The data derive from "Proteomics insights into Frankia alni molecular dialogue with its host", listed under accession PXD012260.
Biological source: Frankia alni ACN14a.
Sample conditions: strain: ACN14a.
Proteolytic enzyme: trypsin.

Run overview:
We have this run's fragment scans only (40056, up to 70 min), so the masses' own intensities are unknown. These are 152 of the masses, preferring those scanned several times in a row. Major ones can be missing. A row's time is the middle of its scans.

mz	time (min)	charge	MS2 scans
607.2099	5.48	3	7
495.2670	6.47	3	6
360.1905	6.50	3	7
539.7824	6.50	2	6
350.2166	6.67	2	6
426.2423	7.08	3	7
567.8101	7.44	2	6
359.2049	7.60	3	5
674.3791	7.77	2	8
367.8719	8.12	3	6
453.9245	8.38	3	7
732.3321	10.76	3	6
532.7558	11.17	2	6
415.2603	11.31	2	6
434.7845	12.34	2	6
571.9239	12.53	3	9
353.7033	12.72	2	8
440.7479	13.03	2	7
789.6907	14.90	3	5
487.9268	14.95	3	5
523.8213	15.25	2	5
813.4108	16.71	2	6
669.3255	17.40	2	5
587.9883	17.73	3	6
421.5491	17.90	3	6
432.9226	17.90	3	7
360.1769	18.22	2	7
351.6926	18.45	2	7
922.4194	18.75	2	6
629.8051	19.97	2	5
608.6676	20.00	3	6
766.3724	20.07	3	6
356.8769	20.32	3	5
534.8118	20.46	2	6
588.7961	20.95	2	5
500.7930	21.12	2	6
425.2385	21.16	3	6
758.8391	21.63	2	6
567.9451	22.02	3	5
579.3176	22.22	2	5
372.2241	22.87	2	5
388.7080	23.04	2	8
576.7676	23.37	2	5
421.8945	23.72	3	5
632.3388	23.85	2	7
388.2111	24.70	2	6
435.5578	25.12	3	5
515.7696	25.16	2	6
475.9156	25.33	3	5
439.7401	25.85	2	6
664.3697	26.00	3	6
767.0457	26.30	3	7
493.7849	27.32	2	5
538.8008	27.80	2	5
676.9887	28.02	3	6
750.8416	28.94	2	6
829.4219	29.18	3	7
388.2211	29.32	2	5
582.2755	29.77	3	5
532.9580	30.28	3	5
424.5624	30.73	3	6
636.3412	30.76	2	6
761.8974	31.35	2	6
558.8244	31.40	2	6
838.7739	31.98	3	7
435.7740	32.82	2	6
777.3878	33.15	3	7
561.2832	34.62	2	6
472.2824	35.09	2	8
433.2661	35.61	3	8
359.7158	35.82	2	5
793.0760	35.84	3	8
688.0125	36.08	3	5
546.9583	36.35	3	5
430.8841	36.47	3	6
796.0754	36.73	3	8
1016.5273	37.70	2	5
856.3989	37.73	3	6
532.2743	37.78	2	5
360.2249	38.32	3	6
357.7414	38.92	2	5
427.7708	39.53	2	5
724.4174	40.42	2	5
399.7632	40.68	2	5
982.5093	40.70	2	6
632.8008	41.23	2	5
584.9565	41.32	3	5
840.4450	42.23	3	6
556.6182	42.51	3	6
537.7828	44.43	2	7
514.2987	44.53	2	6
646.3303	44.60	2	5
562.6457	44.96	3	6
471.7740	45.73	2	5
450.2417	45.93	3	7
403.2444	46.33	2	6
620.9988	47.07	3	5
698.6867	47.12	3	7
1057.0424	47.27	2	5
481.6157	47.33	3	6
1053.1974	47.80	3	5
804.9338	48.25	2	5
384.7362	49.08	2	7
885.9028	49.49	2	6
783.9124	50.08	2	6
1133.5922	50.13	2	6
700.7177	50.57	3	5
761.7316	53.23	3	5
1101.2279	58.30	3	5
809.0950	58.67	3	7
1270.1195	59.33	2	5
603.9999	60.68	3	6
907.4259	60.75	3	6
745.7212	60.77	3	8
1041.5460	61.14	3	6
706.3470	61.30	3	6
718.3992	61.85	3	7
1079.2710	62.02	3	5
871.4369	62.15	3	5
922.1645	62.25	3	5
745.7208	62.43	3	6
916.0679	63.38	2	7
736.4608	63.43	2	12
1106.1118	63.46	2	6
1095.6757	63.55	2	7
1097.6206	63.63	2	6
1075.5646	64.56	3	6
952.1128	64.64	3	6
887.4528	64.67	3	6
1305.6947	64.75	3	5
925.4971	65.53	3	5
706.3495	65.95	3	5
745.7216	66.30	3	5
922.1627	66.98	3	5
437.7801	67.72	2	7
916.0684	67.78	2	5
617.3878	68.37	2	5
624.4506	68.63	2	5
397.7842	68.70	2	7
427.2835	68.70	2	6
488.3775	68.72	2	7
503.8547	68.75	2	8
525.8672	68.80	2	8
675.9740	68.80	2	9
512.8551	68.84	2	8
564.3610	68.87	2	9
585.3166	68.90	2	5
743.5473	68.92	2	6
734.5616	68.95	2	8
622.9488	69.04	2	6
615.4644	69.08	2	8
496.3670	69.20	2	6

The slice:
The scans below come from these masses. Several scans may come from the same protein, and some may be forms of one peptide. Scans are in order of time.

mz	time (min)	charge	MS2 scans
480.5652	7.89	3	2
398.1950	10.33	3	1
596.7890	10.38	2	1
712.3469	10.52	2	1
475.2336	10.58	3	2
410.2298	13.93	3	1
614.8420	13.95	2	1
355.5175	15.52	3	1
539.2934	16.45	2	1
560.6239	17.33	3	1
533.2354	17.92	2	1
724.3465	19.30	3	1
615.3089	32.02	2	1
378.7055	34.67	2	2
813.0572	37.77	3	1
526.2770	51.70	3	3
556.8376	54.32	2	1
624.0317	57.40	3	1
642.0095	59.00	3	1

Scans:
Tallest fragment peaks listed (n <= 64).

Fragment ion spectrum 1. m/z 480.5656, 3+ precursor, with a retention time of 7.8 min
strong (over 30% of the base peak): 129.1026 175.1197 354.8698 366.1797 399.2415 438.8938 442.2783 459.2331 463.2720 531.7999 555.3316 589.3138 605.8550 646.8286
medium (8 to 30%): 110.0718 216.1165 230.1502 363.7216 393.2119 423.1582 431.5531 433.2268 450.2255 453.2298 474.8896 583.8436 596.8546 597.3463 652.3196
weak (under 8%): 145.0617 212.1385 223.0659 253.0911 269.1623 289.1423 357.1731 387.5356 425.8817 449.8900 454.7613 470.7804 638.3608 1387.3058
Ion assignments: {"175.1197": "y1 +R", "442.2783": "y4 +PAV", "363.7216": "y7++ +AGR", "399.2415": "y8++ +A", "463.2720": "y9++ +Q", "531.7999": "y10++ +H", "354.8698": "y10+++", "589.3138": "y11++ +D", "393.2119": "y11+++", "646.8286": "y12++ +D", "431.5531": "y12+++", "454.7613": "y9-NH3++", "459.2331": "prec-CH4SO+++", "474.8896": "prec-NH3+++", "110.0718": "H immonium"}
What it could be:
* M[Oxidation]DDHQAAGRPAVR - 0.99
Source protein: Cytochrome P450 (FRAAL4113, Q0RIB5)

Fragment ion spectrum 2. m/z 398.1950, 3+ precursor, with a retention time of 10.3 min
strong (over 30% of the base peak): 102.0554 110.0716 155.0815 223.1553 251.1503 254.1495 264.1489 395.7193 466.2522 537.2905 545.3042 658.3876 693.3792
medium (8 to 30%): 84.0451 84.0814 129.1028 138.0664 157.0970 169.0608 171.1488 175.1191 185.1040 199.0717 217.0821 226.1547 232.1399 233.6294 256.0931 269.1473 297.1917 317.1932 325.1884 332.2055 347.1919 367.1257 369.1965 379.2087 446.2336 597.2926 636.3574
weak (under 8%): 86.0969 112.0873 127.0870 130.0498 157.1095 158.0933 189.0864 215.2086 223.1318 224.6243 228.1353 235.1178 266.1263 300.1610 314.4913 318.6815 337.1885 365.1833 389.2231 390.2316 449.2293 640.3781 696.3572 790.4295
Ion assignments: {"175.1191": "y1 +R", "232.1399": "y2 +G", "369.1965": "y3 +H", "185.1040": "y3++", "466.2522": "y4 +P", "233.6294": "y4++", "537.2905": "y5 +A", "269.1473": "y5++", "636.3574": "y6 +V", "318.6815": "y6++", "693.3792": "y7 +G", "347.1919": "y7++", "790.4295": "y8 +P", "395.7193": "y8++", "157.1095": "y1-H2O", "158.0933": "y1-NH3", "449.2293": "y4-NH3", "169.0608": "b2-H2O", "256.0931": "b3-H2O", "102.0554": "a1", "127.0870": "int(PG-CO)", "129.1028": "int(GV-CO)", "155.0815": "int(PG)", "157.0970": "int(GV)", "189.0864": "int(SE-CO)", "199.0717": "int(SE-H2O)", "217.0821": "int(SE)", "228.1353": "int(GVA)", "235.1178": "int(PH)", "254.1495": "int(PGV)", "325.1884": "int(PGVA)", "84.0451": "E-H2O immonium", "110.0716": "H immonium", "112.0873": "R-NH3 immonium"}
What it could be:
* EGSEPGVAPHGR - 0.99
Source protein: biotin--[biotin carboxyl-carrier protein] ligase (FRAAL1213, Q0RRE5)
Probable co-eluting peptide: HLVEAAR, 2+, precursor 398.23. Ions: b2 251.1503, y3 317.1932, y4 446.2336, y5 545.3042, y6 658.3876

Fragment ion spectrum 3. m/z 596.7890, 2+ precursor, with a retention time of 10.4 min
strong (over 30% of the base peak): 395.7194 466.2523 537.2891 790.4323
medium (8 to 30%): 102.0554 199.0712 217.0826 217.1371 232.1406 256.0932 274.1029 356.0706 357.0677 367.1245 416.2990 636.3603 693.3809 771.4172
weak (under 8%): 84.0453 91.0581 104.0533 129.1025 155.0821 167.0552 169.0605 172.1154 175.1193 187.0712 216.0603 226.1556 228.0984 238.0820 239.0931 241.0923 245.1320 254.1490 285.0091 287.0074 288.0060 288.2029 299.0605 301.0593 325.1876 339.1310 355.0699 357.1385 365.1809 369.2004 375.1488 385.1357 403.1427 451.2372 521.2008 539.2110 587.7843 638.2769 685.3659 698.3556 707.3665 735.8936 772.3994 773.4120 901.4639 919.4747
The same neutral mass as scan 2, in a different charge state and at about the same time. Shared peaks include that scan's y2, y3, y4, y5, y6, y7, y8 and y8++.
Ion assignments: {"175.1193": "y1 +R", "232.1406": "y2 +G", "369.2004": "y3 +H", "466.2523": "y4 +P", "537.2891": "y5 +A", "636.3603": "y6 +V", "693.3809": "y7 +G", "790.4323": "y8 +P", "395.7194": "y8++", "919.4747": "y9 +E", "187.0712": "b2 +EG", "274.1029": "b3 +S", "403.1427": "b4 +E", "773.4120": "y8-NH3", "901.4639": "y9-H2O", "451.2372": "y9-H2O++", "169.0605": "b2-H2O", "256.0932": "b3-H2O", "385.1357": "b4-H2O", "539.2110": "b6-H2O", "638.2769": "b7-H2O", "102.0554": "a1", "375.1488": "a4", "587.7843": "prec-H2O++", "155.0821": "int(PG)", "199.0712": "int(SE-H2O)", "217.0826": "int(SE)", "254.1490": "int(PGV)", "325.1876": "int(PGVA)", "84.0453": "E-H2O immonium"}
What it could be:
* EGSEPGVAPHGR - 0.99
Source protein: biotin--[biotin carboxyl-carrier protein] ligase (FRAAL1213, Q0RRE5)

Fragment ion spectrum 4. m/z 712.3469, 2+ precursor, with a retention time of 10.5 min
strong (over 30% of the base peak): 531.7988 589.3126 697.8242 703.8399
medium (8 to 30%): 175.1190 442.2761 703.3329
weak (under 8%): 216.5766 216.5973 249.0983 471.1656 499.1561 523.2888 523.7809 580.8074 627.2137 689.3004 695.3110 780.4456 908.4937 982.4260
Compared with scan 1, the neutral mass is about 16.00 Da lighter. The peaks in common include scan 1's y1, y4, y10++ and y11++.
Ion assignments: {"175.1190": "y1 +R", "442.2761": "y4 +PAV", "531.7988": "y10++", "589.3126": "y11++ +D", "499.1561": "b4", "627.2137": "b5 +Q", "780.4456": "y8-NH3", "523.2888": "y10-NH3++", "471.1656": "a4", "703.3329": "prec-H2O++", "703.8399": "prec-NH3++"}
What it could be:
* MDDHQAAGRPAVR - 0.99
Source protein: Cytochrome P450 (FRAAL4113, Q0RIB5)

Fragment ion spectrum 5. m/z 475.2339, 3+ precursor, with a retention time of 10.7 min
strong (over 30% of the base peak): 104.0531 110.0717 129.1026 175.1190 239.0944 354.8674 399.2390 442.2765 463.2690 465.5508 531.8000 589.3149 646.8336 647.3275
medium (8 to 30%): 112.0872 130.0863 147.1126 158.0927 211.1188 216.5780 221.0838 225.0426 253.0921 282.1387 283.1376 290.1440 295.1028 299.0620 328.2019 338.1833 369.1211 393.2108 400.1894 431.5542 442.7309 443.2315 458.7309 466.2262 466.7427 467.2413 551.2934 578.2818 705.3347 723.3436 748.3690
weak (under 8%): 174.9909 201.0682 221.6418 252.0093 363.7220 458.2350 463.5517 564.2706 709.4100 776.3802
Same neutral mass as scan 4, at another charge and at about the same time. The peaks in common include that scan's y1, y4, y10++ and y11++.
Ion assignments: {"175.1190": "y1 +R", "442.2765": "y4 +PAV", "221.6418": "y4++", "328.2019": "y6++ +GR", "363.7220": "y7++ +A", "399.2390": "y8++ +A", "463.2690": "y9++ +Q", "531.8000": "y10++ +H", "354.8674": "y10+++", "589.3149": "y11++ +D", "393.2108": "y11+++", "431.5542": "y12+++ +D", "158.0927": "y1-NH3", "709.4100": "y7-NH3", "253.0921": "int(DH)", "104.0531": "M immonium", "110.0717": "H immonium", "112.0872": "R-NH3 immonium"}
What it could be:
* MDDHQAAGRPAVR - 0.99
Source protein: Cytochrome P450 (FRAAL4113, Q0RIB5)

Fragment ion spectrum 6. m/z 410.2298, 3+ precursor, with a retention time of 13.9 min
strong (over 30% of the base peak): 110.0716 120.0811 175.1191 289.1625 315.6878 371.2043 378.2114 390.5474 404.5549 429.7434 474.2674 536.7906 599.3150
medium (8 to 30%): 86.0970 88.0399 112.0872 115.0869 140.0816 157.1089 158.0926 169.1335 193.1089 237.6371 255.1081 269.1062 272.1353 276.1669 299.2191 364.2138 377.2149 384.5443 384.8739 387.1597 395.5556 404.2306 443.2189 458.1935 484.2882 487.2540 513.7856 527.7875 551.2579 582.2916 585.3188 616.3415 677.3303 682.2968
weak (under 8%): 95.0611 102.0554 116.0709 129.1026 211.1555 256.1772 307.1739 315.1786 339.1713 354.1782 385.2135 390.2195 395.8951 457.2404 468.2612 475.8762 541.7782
Ion assignments: {"175.1191": "y1 +R", "276.1669": "y2 +T", "377.2149": "y3 +T", "474.2674": "y4 +P", "237.6371": "y4++", "315.6878": "y5++ +R", "429.7434": "y7++ +LD", "487.2540": "y8++ +D", "536.7906": "y9++ +V", "256.1772": "b2 +RV", "371.2043": "b3 +D", "484.2882": "b4 +L", "599.3150": "b5 +D", "378.2114": "b6++ +R", "527.7875": "b9++ +PTT", "157.1089": "y1-H2O", "158.0926": "y1-NH3", "457.2404": "y4-NH3", "307.1739": "y5-NH3++", "120.0811": "b2-NH3++", "354.1782": "b3-NH3", "582.2916": "b5-NH3", "468.2612": "b8-H2O++", "404.2306": "prec-H2O+++", "404.5549": "prec-NH3+++", "272.1353": "int(DR)", "86.0970": "L/I immonium", "88.0399": "D immonium", "112.0872": "R-NH3 immonium"}
What it could be:
* RVDLDRPTTR - 0.99
Source protein: Cytochrome P450 (FRAAL4113, Q0RIB5)

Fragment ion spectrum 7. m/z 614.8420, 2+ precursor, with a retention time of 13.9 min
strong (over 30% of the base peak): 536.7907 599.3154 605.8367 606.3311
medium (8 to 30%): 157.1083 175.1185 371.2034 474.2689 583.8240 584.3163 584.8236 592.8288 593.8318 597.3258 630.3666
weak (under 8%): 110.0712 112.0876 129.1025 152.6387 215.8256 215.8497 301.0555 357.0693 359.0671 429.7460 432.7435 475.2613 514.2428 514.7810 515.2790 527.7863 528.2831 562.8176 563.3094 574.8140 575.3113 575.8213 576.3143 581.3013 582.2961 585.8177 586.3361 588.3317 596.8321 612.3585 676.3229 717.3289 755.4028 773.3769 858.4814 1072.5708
The same neutral mass as scan 6, in a different charge state and at about the same time. Recurring here: that scan's b3, b5, b9++, y1, y4, y7++ and y9++.
Ion assignments: {"175.1185": "y1 +R", "474.2689": "y4 +PTT", "630.3666": "y5 +R", "858.4814": "y7 +LD", "429.7460": "y7++", "1072.5708": "y9 +VD", "536.7907": "y9++", "371.2034": "b3 +RVD", "599.3154": "b5 +LD", "527.7863": "b9++", "157.1083": "y1-H2O", "612.3585": "y5-H2O", "528.2831": "y9-NH3++", "581.3013": "b5-H2O", "582.2961": "b5-NH3", "605.8367": "prec-H2O++", "606.3311": "prec-NH3++", "112.0876": "R-NH3 immonium"}
What it could be:
* RVDLDRPTTR - 0.99
Source protein: Cytochrome P450 (FRAAL4113, Q0RIB5)

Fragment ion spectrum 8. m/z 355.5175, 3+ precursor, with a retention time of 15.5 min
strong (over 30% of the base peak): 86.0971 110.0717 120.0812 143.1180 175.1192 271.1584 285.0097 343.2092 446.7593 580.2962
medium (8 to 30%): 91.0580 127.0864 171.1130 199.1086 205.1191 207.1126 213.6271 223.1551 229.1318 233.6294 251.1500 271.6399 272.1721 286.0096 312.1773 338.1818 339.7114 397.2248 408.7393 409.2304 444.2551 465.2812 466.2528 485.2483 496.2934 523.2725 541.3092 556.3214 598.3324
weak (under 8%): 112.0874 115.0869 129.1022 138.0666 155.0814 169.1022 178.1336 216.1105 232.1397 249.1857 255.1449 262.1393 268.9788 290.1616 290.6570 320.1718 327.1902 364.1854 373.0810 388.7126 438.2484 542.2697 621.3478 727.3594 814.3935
Ion assignments: {"175.1192": "y1 +R", "312.1773": "y2 +H", "409.2304": "y3 +P", "205.1191": "y3++", "466.2528": "y4 +G", "233.6294": "y4++", "523.2725": "y5 +G", "262.1393": "y5++", "580.2962": "y6 +G", "727.3594": "y7 +F", "364.1854": "y7++", "814.3935": "y8 +S", "251.1500": "b2 +HL", "338.1818": "b3 +S", "485.2483": "b4 +F", "542.2697": "b5 +G", "271.6399": "b5++", "320.1718": "b3-H2O", "223.1551": "a2", "127.0864": "int(GP-CO)", "155.0814": "int(GP)", "86.0971": "L/I immonium", "110.0717": "H immonium", "112.0874": "R-NH3 immonium", "120.0812": "F immonium"}
What it could be:
* HLSFGGGPHR - 0.99
Source protein: Cytochrome P450 (FRAAL4113, Q0RIB5)

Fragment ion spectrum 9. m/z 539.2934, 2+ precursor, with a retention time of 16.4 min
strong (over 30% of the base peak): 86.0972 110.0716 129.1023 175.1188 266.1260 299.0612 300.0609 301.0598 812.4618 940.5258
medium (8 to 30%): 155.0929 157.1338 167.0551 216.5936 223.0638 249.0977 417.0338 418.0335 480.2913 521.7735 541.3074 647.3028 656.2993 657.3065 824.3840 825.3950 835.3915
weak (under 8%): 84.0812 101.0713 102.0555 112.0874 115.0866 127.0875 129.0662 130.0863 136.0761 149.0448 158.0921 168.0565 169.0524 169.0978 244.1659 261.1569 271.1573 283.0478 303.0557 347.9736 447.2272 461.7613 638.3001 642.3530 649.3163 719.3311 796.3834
Ion assignments: {"175.1188": "y1 +R", "541.3074": "y5", "271.1573": "y5++", "642.3530": "y6 +T", "812.4618": "y8 +GL", "940.5258": "y9 +Q", "266.1260": "b2 +HQ", "158.0921": "y1-NH3", "461.7613": "y9-H2O++", "249.0977": "b2-NH3", "86.0972": "L/I immonium", "101.0713": "Q immonium", "110.0716": "H immonium", "112.0874": "R-NH3 immonium"}
What it could be:
* HQGLTPPTAR - 0.99
Source protein: Creatininase (FRAAL5874, Q0RDH0)

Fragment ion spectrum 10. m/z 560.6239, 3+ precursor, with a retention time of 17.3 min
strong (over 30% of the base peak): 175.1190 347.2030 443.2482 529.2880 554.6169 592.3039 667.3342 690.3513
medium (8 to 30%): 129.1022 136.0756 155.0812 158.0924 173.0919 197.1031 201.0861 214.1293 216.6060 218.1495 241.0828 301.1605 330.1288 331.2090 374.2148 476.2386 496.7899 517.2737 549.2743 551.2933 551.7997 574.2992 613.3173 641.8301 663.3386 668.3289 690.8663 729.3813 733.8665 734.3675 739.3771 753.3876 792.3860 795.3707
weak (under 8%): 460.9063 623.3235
Ion assignments: {"175.1190": "y1 +R", "347.2030": "y3 +AT", "729.3813": "y7", "443.2482": "y8++ +R", "613.3173": "y12++", "641.8301": "y13++ +G", "690.3513": "y14++ +P", "733.8665": "y15++ +S", "214.1293": "b2 +GR", "301.1605": "b3 +S", "623.3235": "b7", "795.3707": "b9 +GD", "476.2386": "b10++ +R", "667.3342": "b14++", "158.0924": "y1-NH3", "197.1031": "b2-NH3", "554.6169": "prec-H2O+++", "155.0812": "int(PG)", "173.0919": "int(AT)", "734.3675": "y15++ M+1"}
What it could be:
* GRSPGPAGDRGPLDATR - 0.99
Source protein: biotin--[biotin carboxyl-carrier protein] ligase (FRAAL1213, Q0RRE5)

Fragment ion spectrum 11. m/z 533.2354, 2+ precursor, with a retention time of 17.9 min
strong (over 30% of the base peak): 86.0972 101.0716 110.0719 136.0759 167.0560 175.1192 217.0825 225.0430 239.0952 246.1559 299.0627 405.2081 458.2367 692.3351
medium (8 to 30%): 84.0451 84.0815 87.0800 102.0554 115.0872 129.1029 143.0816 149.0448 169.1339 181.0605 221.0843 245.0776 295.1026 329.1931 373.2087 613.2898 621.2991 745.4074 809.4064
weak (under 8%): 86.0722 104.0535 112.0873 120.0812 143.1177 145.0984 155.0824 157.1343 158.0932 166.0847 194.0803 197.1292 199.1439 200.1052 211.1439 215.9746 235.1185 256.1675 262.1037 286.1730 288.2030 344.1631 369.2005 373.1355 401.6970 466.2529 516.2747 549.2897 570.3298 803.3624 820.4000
Ion assignments: {"175.1192": "y1 +R", "246.1559": "y2 +A", "458.2367": "y4 +PD", "621.2991": "y5 +Y", "692.3351": "y6 +A", "820.4000": "y7 +Q", "245.0776": "b2 +DE", "373.1355": "b3 +Q", "158.0932": "y1-NH3", "803.3624": "y7-NH3", "401.6970": "y7-H2O++", "217.0825": "a2", "84.0451": "E-H2O immonium", "101.0716": "Q immonium", "102.0554": "E immonium", "112.0873": "R-NH3 immonium", "136.0759": "Y immonium"}
What it could be:
* DEQAYPDAR isolated at M+1 - 0.99
Source protein: Cytochrome P450 (FRAAL4113, Q0RIB5)

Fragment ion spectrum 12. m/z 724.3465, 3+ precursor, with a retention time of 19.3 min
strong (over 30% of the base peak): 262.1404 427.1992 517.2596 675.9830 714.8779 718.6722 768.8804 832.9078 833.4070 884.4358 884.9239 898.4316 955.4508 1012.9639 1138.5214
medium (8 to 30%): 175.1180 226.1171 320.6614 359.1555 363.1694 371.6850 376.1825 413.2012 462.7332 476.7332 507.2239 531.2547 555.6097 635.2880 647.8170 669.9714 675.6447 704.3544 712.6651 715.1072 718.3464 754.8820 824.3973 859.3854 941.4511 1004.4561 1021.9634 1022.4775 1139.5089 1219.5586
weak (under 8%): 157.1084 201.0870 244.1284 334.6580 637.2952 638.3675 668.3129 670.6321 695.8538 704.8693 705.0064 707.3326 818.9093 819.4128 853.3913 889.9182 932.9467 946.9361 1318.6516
Ion assignments: {"262.1404": "y2 +DK", "376.1825": "y3 +N", "507.2239": "y4 +M", "635.2880": "y5 +Q", "517.2596": "y8++ +RIE", "1318.6516": "y11 +VAD", "531.2547": "b5", "668.3129": "b6 +H", "334.6580": "b6++", "363.1694": "b7++ +G", "853.3913": "b8 +Q", "427.1992": "b8++", "476.7332": "b9++ +V", "1138.5214": "b11 +AD", "647.8170": "b12++ +R", "704.3544": "b13++ +I", "768.8804": "b14++ +E", "832.9078": "b15++ +Q", "898.4316": "b16++ +M", "955.4508": "b17++ +N", "1012.9639": "b18++ +D", "244.1284": "y2-H2O", "359.1555": "y3-NH3", "695.8538": "b13-NH3++", "824.3973": "b15-NH3++", "889.9182": "b16-NH3++", "946.9361": "b17-NH3++", "1004.4561": "b18-NH3++", "718.3464": "prec-H2O+++", "718.6722": "prec-NH3+++", "833.4070": "b15++ M+1"}
What it could be:
* RGESTHGQVADRIEQMNDK - 0.99
Source protein: Transcriptional regulator (FRAAL0711, Q0RSS5)

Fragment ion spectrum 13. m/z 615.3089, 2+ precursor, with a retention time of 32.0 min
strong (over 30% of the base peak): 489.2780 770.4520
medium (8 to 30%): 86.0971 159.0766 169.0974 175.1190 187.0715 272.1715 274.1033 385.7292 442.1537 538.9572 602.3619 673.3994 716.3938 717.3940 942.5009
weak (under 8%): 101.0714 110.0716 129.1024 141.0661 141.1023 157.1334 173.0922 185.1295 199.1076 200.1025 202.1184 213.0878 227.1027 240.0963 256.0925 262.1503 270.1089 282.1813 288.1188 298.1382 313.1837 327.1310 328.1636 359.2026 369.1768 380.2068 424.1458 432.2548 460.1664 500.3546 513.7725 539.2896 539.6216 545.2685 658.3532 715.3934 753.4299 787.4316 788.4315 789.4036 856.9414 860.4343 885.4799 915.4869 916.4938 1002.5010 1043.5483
Ion assignments: {"175.1190": "y1 +R", "262.1503": "y2 +S", "432.2548": "y4 +GL", "489.2780": "y5 +G", "602.3619": "y6 +L", "673.3994": "y7 +A", "770.4520": "y8 +P", "385.7292": "y8++", "885.4799": "y9 +D", "942.5009": "y10 +G", "1043.5483": "y11 +T", "187.0715": "b2 +GE", "288.1188": "b3 +T", "460.1664": "b5 +GD", "753.4299": "y8-NH3", "270.1089": "b3-H2O", "327.1310": "b4-H2O", "442.1537": "b5-H2O", "159.0766": "a2", "141.1023": "int(PA-CO)", "157.1334": "int(AL-CO)", "169.0974": "int(PA)", "185.1295": "int(AL)", "213.0878": "int(DP)", "256.0925": "int(TGD-H2O)", "274.1033": "int(TGD)", "282.1813": "int(PAL)", "86.0971": "L/I immonium"}
What it could be:
* GETGDPALGGLSR - 0.99
Source protein: biotin--[biotin carboxyl-carrier protein] ligase (FRAAL1213, Q0RRE5)

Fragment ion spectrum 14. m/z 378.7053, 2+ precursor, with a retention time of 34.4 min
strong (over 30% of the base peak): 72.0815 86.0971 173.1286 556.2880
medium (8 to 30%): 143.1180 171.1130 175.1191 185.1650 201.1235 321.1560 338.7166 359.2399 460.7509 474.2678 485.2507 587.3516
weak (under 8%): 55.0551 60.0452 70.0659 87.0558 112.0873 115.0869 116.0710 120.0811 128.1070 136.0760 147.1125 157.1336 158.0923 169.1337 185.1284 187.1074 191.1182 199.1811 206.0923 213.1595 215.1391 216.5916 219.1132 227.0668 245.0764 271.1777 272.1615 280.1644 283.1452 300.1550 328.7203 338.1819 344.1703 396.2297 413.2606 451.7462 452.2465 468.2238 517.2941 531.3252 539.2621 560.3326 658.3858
Ion assignments: nothing assigned
What it could be: not identified

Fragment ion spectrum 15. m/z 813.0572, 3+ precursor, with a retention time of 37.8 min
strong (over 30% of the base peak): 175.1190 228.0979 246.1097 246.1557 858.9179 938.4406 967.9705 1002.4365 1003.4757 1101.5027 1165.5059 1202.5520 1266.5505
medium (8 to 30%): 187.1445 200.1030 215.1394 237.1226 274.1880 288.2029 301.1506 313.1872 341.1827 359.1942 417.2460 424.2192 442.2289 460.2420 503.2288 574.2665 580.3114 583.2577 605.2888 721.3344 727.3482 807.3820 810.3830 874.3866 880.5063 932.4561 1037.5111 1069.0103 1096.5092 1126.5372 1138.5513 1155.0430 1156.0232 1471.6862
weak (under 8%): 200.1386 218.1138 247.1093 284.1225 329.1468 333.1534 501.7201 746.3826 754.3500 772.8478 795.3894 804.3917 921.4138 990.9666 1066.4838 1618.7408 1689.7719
Ion assignments: {"175.1190": "y1 +R", "246.1557": "y2 +A", "858.9179": "y16++", "932.4561": "y17++ +F", "967.9705": "y18++ +A", "1069.0103": "y20++ +MA", "1155.0430": "y22++ +GD", "301.1506": "b3 +KGD", "503.2288": "b5 +MA", "574.2665": "b6 +A", "721.3344": "b7 +F", "1096.5092": "b21++", "1202.5520": "y10-H2O", "284.1225": "b3-NH3", "807.3820": "prec-NH3+++", "200.1030": "int(QA)", "329.1468": "int(EQA)"}
What it could be:
* KGDMAAFPLSAAGRDEQAYPDAR - 0.90
Source protein: Cytochrome P450 (FRAAL4113, Q0RIB5)
Probable co-eluting peptide: SGTLTYQM[Oxidation]M[Oxidation]YELR, 2+, precursor 812.87. Ions: b3 246.1097, y2 288.2029, b4 359.1942, y3 417.2460, b5 460.2420, y4 580.3114, y5 727.3482, y7 1002.4365, y8 1165.5059, y9 1266.5505

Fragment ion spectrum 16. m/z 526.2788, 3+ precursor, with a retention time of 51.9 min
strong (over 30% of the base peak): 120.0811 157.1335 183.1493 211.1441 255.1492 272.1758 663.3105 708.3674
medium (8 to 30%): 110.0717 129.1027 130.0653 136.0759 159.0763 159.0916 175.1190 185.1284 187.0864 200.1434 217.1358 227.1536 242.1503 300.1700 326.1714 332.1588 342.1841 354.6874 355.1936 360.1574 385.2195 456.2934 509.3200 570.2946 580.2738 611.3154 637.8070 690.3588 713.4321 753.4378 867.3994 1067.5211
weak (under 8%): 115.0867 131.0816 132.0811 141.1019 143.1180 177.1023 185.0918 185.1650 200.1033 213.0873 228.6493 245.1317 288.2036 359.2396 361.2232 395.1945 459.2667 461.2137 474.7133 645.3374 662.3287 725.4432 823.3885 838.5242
Ion assignments: {"385.2195": "y3 +HTK", "611.3154": "y5 +PE", "708.3674": "y6 +P", "354.6874": "y6++", "823.3885": "y7 +D", "1067.5211": "y9 +ML", "300.1700": "b2 +WI", "129.1027": "y1-H2O", "690.3588": "y6-H2O", "272.1758": "a2", "326.1714": "int(LDP)", "342.1841": "int(PIM)", "360.1574": "int(MLD)", "461.2137": "int(PPEH)", "570.2946": "int(PIMLD)", "110.0717": "H immonium", "159.0916": "W immonium"}
What it could be:
* WIPIMLDPPEHTK - 0.99
Source protein: Cytochrome P450 (FRAAL4113, Q0RIB5)

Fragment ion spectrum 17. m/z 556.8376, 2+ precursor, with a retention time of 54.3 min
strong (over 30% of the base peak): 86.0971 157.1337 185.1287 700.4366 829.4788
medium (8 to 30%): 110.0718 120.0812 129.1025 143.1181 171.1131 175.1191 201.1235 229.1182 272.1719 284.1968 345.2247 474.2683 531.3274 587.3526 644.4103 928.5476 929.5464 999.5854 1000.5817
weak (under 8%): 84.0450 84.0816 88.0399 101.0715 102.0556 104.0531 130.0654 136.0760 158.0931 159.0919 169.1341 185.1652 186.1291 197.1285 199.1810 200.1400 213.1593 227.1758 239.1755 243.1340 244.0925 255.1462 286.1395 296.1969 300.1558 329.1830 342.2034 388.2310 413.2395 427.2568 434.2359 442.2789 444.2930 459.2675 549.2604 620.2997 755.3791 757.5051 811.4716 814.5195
Ion assignments: {"175.1191": "y1 +R", "345.2247": "y3 +GL", "474.2683": "y4 +E", "587.3526": "y5 +I", "700.4366": "y6 +L", "829.4788": "y7 +E", "928.5476": "y8 +V", "999.5854": "y9 +A", "185.1287": "b2 +LA", "284.1968": "b3 +V", "413.2395": "b4 +E", "158.0931": "y1-NH3", "811.4716": "y7-H2O", "157.1337": "a2", "143.1181": "int(AV-CO)", "171.1131": "int(AV)", "199.1810": "int(LI-CO)", "201.1235": "int(VE-CO)", "227.1758": "int(LI)", "229.1182": "int(VE)", "243.1340": "int(EL)", "300.1558": "int(AVE)", "342.2034": "int(VEL)", "84.0450": "E-H2O immonium", "86.0971": "L/I immonium", "102.0556": "E immonium", "929.5464": "y8 M+1", "1000.5817": "y9 M+1"}
What it could be:
* LAVELIEGLR - 0.99
Source protein: Cytochrome P450 (FRAAL4113, Q0RIB5)

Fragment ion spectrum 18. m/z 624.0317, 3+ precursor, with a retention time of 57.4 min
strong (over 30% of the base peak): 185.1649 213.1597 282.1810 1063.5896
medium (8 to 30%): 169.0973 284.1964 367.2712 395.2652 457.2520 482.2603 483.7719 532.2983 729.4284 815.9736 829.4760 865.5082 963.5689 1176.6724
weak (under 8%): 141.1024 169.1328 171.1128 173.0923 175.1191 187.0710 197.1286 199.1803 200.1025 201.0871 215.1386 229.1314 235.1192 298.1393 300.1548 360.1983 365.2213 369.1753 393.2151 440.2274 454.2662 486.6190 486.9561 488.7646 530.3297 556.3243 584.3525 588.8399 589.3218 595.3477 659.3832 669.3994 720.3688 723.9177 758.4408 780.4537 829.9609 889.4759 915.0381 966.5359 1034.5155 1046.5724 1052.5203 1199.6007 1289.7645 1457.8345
Ion assignments: {"175.1191": "y1 +R", "530.3297": "y4 +ELL", "758.4408": "y6 +VE", "829.4760": "y7 +A", "966.5359": "y8 +H", "483.7719": "y8++", "1063.5896": "y9 +P", "532.2983": "y9++", "1176.6724": "y10 +I", "588.8399": "y10++", "1289.7645": "y11 +L", "1457.8345": "y13 +PA", "729.4284": "y13++", "213.1597": "b2 +IV", "284.1964": "b3 +A", "1046.5724": "y9-NH3", "185.1649": "a2", "141.1024": "int(PA-CO)", "169.0973": "int(PA)", "171.1128": "int(VA)", "173.0923": "int(AE-CO)", "201.0871": "int(AE)", "235.1192": "int(PH)", "282.1810": "int(PAL)", "298.1393": "int(AEP)", "300.1548": "int(VAE)", "369.1753": "int(AEPA)", "395.2652": "int(PALI)"}
What it could be:
* IVAEPALIPHAVEELLR - 0.99
Source protein: Cytochrome P450 (FRAAL4113, Q0RIB5)

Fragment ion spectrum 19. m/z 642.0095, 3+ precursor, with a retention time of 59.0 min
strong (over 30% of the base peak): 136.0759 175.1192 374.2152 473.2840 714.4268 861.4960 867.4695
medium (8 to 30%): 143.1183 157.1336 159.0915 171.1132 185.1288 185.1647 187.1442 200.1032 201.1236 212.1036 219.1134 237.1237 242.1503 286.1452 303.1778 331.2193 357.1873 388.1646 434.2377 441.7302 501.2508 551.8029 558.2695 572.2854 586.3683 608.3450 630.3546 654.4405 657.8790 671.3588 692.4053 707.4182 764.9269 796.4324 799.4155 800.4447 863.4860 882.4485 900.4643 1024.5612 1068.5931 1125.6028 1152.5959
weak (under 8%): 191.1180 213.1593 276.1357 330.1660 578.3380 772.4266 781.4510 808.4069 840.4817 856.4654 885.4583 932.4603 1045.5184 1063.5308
Ion assignments: {"175.1192": "y1 +R", "303.1778": "y2 +Q", "374.2152": "y3 +A", "473.2840": "y4 +V", "586.3683": "y5 +L", "714.4268": "y7 +AG", "861.4960": "y8 +F", "1024.5612": "y9 +Y", "1125.6028": "y10 +T", "185.1288": "b2 +LA", "242.1503": "b3 +G", "501.2508": "b5 +MQ", "572.2854": "b6 +A", "671.3588": "b7 +V", "799.4155": "b8 +Q", "900.4643": "b9 +T", "1063.5308": "b10 +Y", "357.1873": "y3-NH3", "882.4485": "b9-H2O", "1045.5184": "b10-H2O", "157.1336": "a2", "143.1183": "int(AV-CO)", "171.1132": "int(AV)", "185.1647": "int(LV-CO)", "191.1180": "int(FA-CO)", "200.1032": "int(QA)", "213.1593": "int(LV)", "219.1134": "int(FA)", "276.1357": "int(FAG)", "388.1646": "int(AGMQ)", "136.0759": "Y immonium"}
What it could be:
* LAGMQAVQTYFAGLVAQR - 0.99
Source protein: Cytochrome P450 (FRAAL4113, Q0RIB5)

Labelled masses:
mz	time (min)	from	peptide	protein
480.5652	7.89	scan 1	M[Oxidation]DDHQAAGRPAVR	Cytochrome P450 (Q0RIB5)
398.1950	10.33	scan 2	EGSEPGVAPHGR	biotin--[biotin carboxyl-carrier protein] ligase (Q0RRE5)
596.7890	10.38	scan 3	EGSEPGVAPHGR	biotin--[biotin carboxyl-carrier protein] ligase (Q0RRE5)
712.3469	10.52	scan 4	MDDHQAAGRPAVR	Cytochrome P450 (Q0RIB5)
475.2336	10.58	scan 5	MDDHQAAGRPAVR	Cytochrome P450 (Q0RIB5)
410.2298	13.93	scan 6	RVDLDRPTTR	Cytochrome P450 (Q0RIB5)
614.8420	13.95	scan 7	RVDLDRPTTR	Cytochrome P450 (Q0RIB5)
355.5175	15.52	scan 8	HLSFGGGPHR	Cytochrome P450 (Q0RIB5)
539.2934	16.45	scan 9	HQGLTPPTAR	Creatininase (Q0RDH0)
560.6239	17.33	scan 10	GRSPGPAGDRGPLDATR	biotin--[biotin carboxyl-carrier protein] ligase (Q0RRE5)
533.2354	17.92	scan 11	DEQAYPDAR isolated at M+1	Cytochrome P450 (Q0RIB5)
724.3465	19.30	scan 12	RGESTHGQVADRIEQMNDK	Transcriptional regulator (Q0RSS5)
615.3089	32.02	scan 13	GETGDPALGGLSR	biotin--[biotin carboxyl-carrier protein] ligase (Q0RRE5)
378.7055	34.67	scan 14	unknown	-
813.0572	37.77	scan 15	KGDMAAFPLSAAGRDEQAYPDAR	Cytochrome P450 (Q0RIB5)
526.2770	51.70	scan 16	WIPIMLDPPEHTK	Cytochrome P450 (Q0RIB5)
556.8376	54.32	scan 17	LAVELIEGLR	Cytochrome P450 (Q0RIB5)
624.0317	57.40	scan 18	IVAEPALIPHAVEELLR	Cytochrome P450 (Q0RIB5)
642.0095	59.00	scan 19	LAGMQAVQTYFAGLVAQR	Cytochrome P450 (Q0RIB5)

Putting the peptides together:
- Scans 1, 4, 5, 6, 7, 8, 11, 15, 16, 17, 18 and 19: 9 peptides of Cytochrome P450 (FRAAL4113, Q0RIB5). These scans cover residues 19-31, 73-85, 109-118, 174-191, 257-273 and 297-339 of its 389 residues.
- Scans 2, 3, 10 and 13: 3 peptides of biotin--[biotin carboxyl-carrier protein] ligase (FRAAL1213, Q0RRE5). These scans cover residues 54-70, 101-113 and 117-128 of its 339 residues.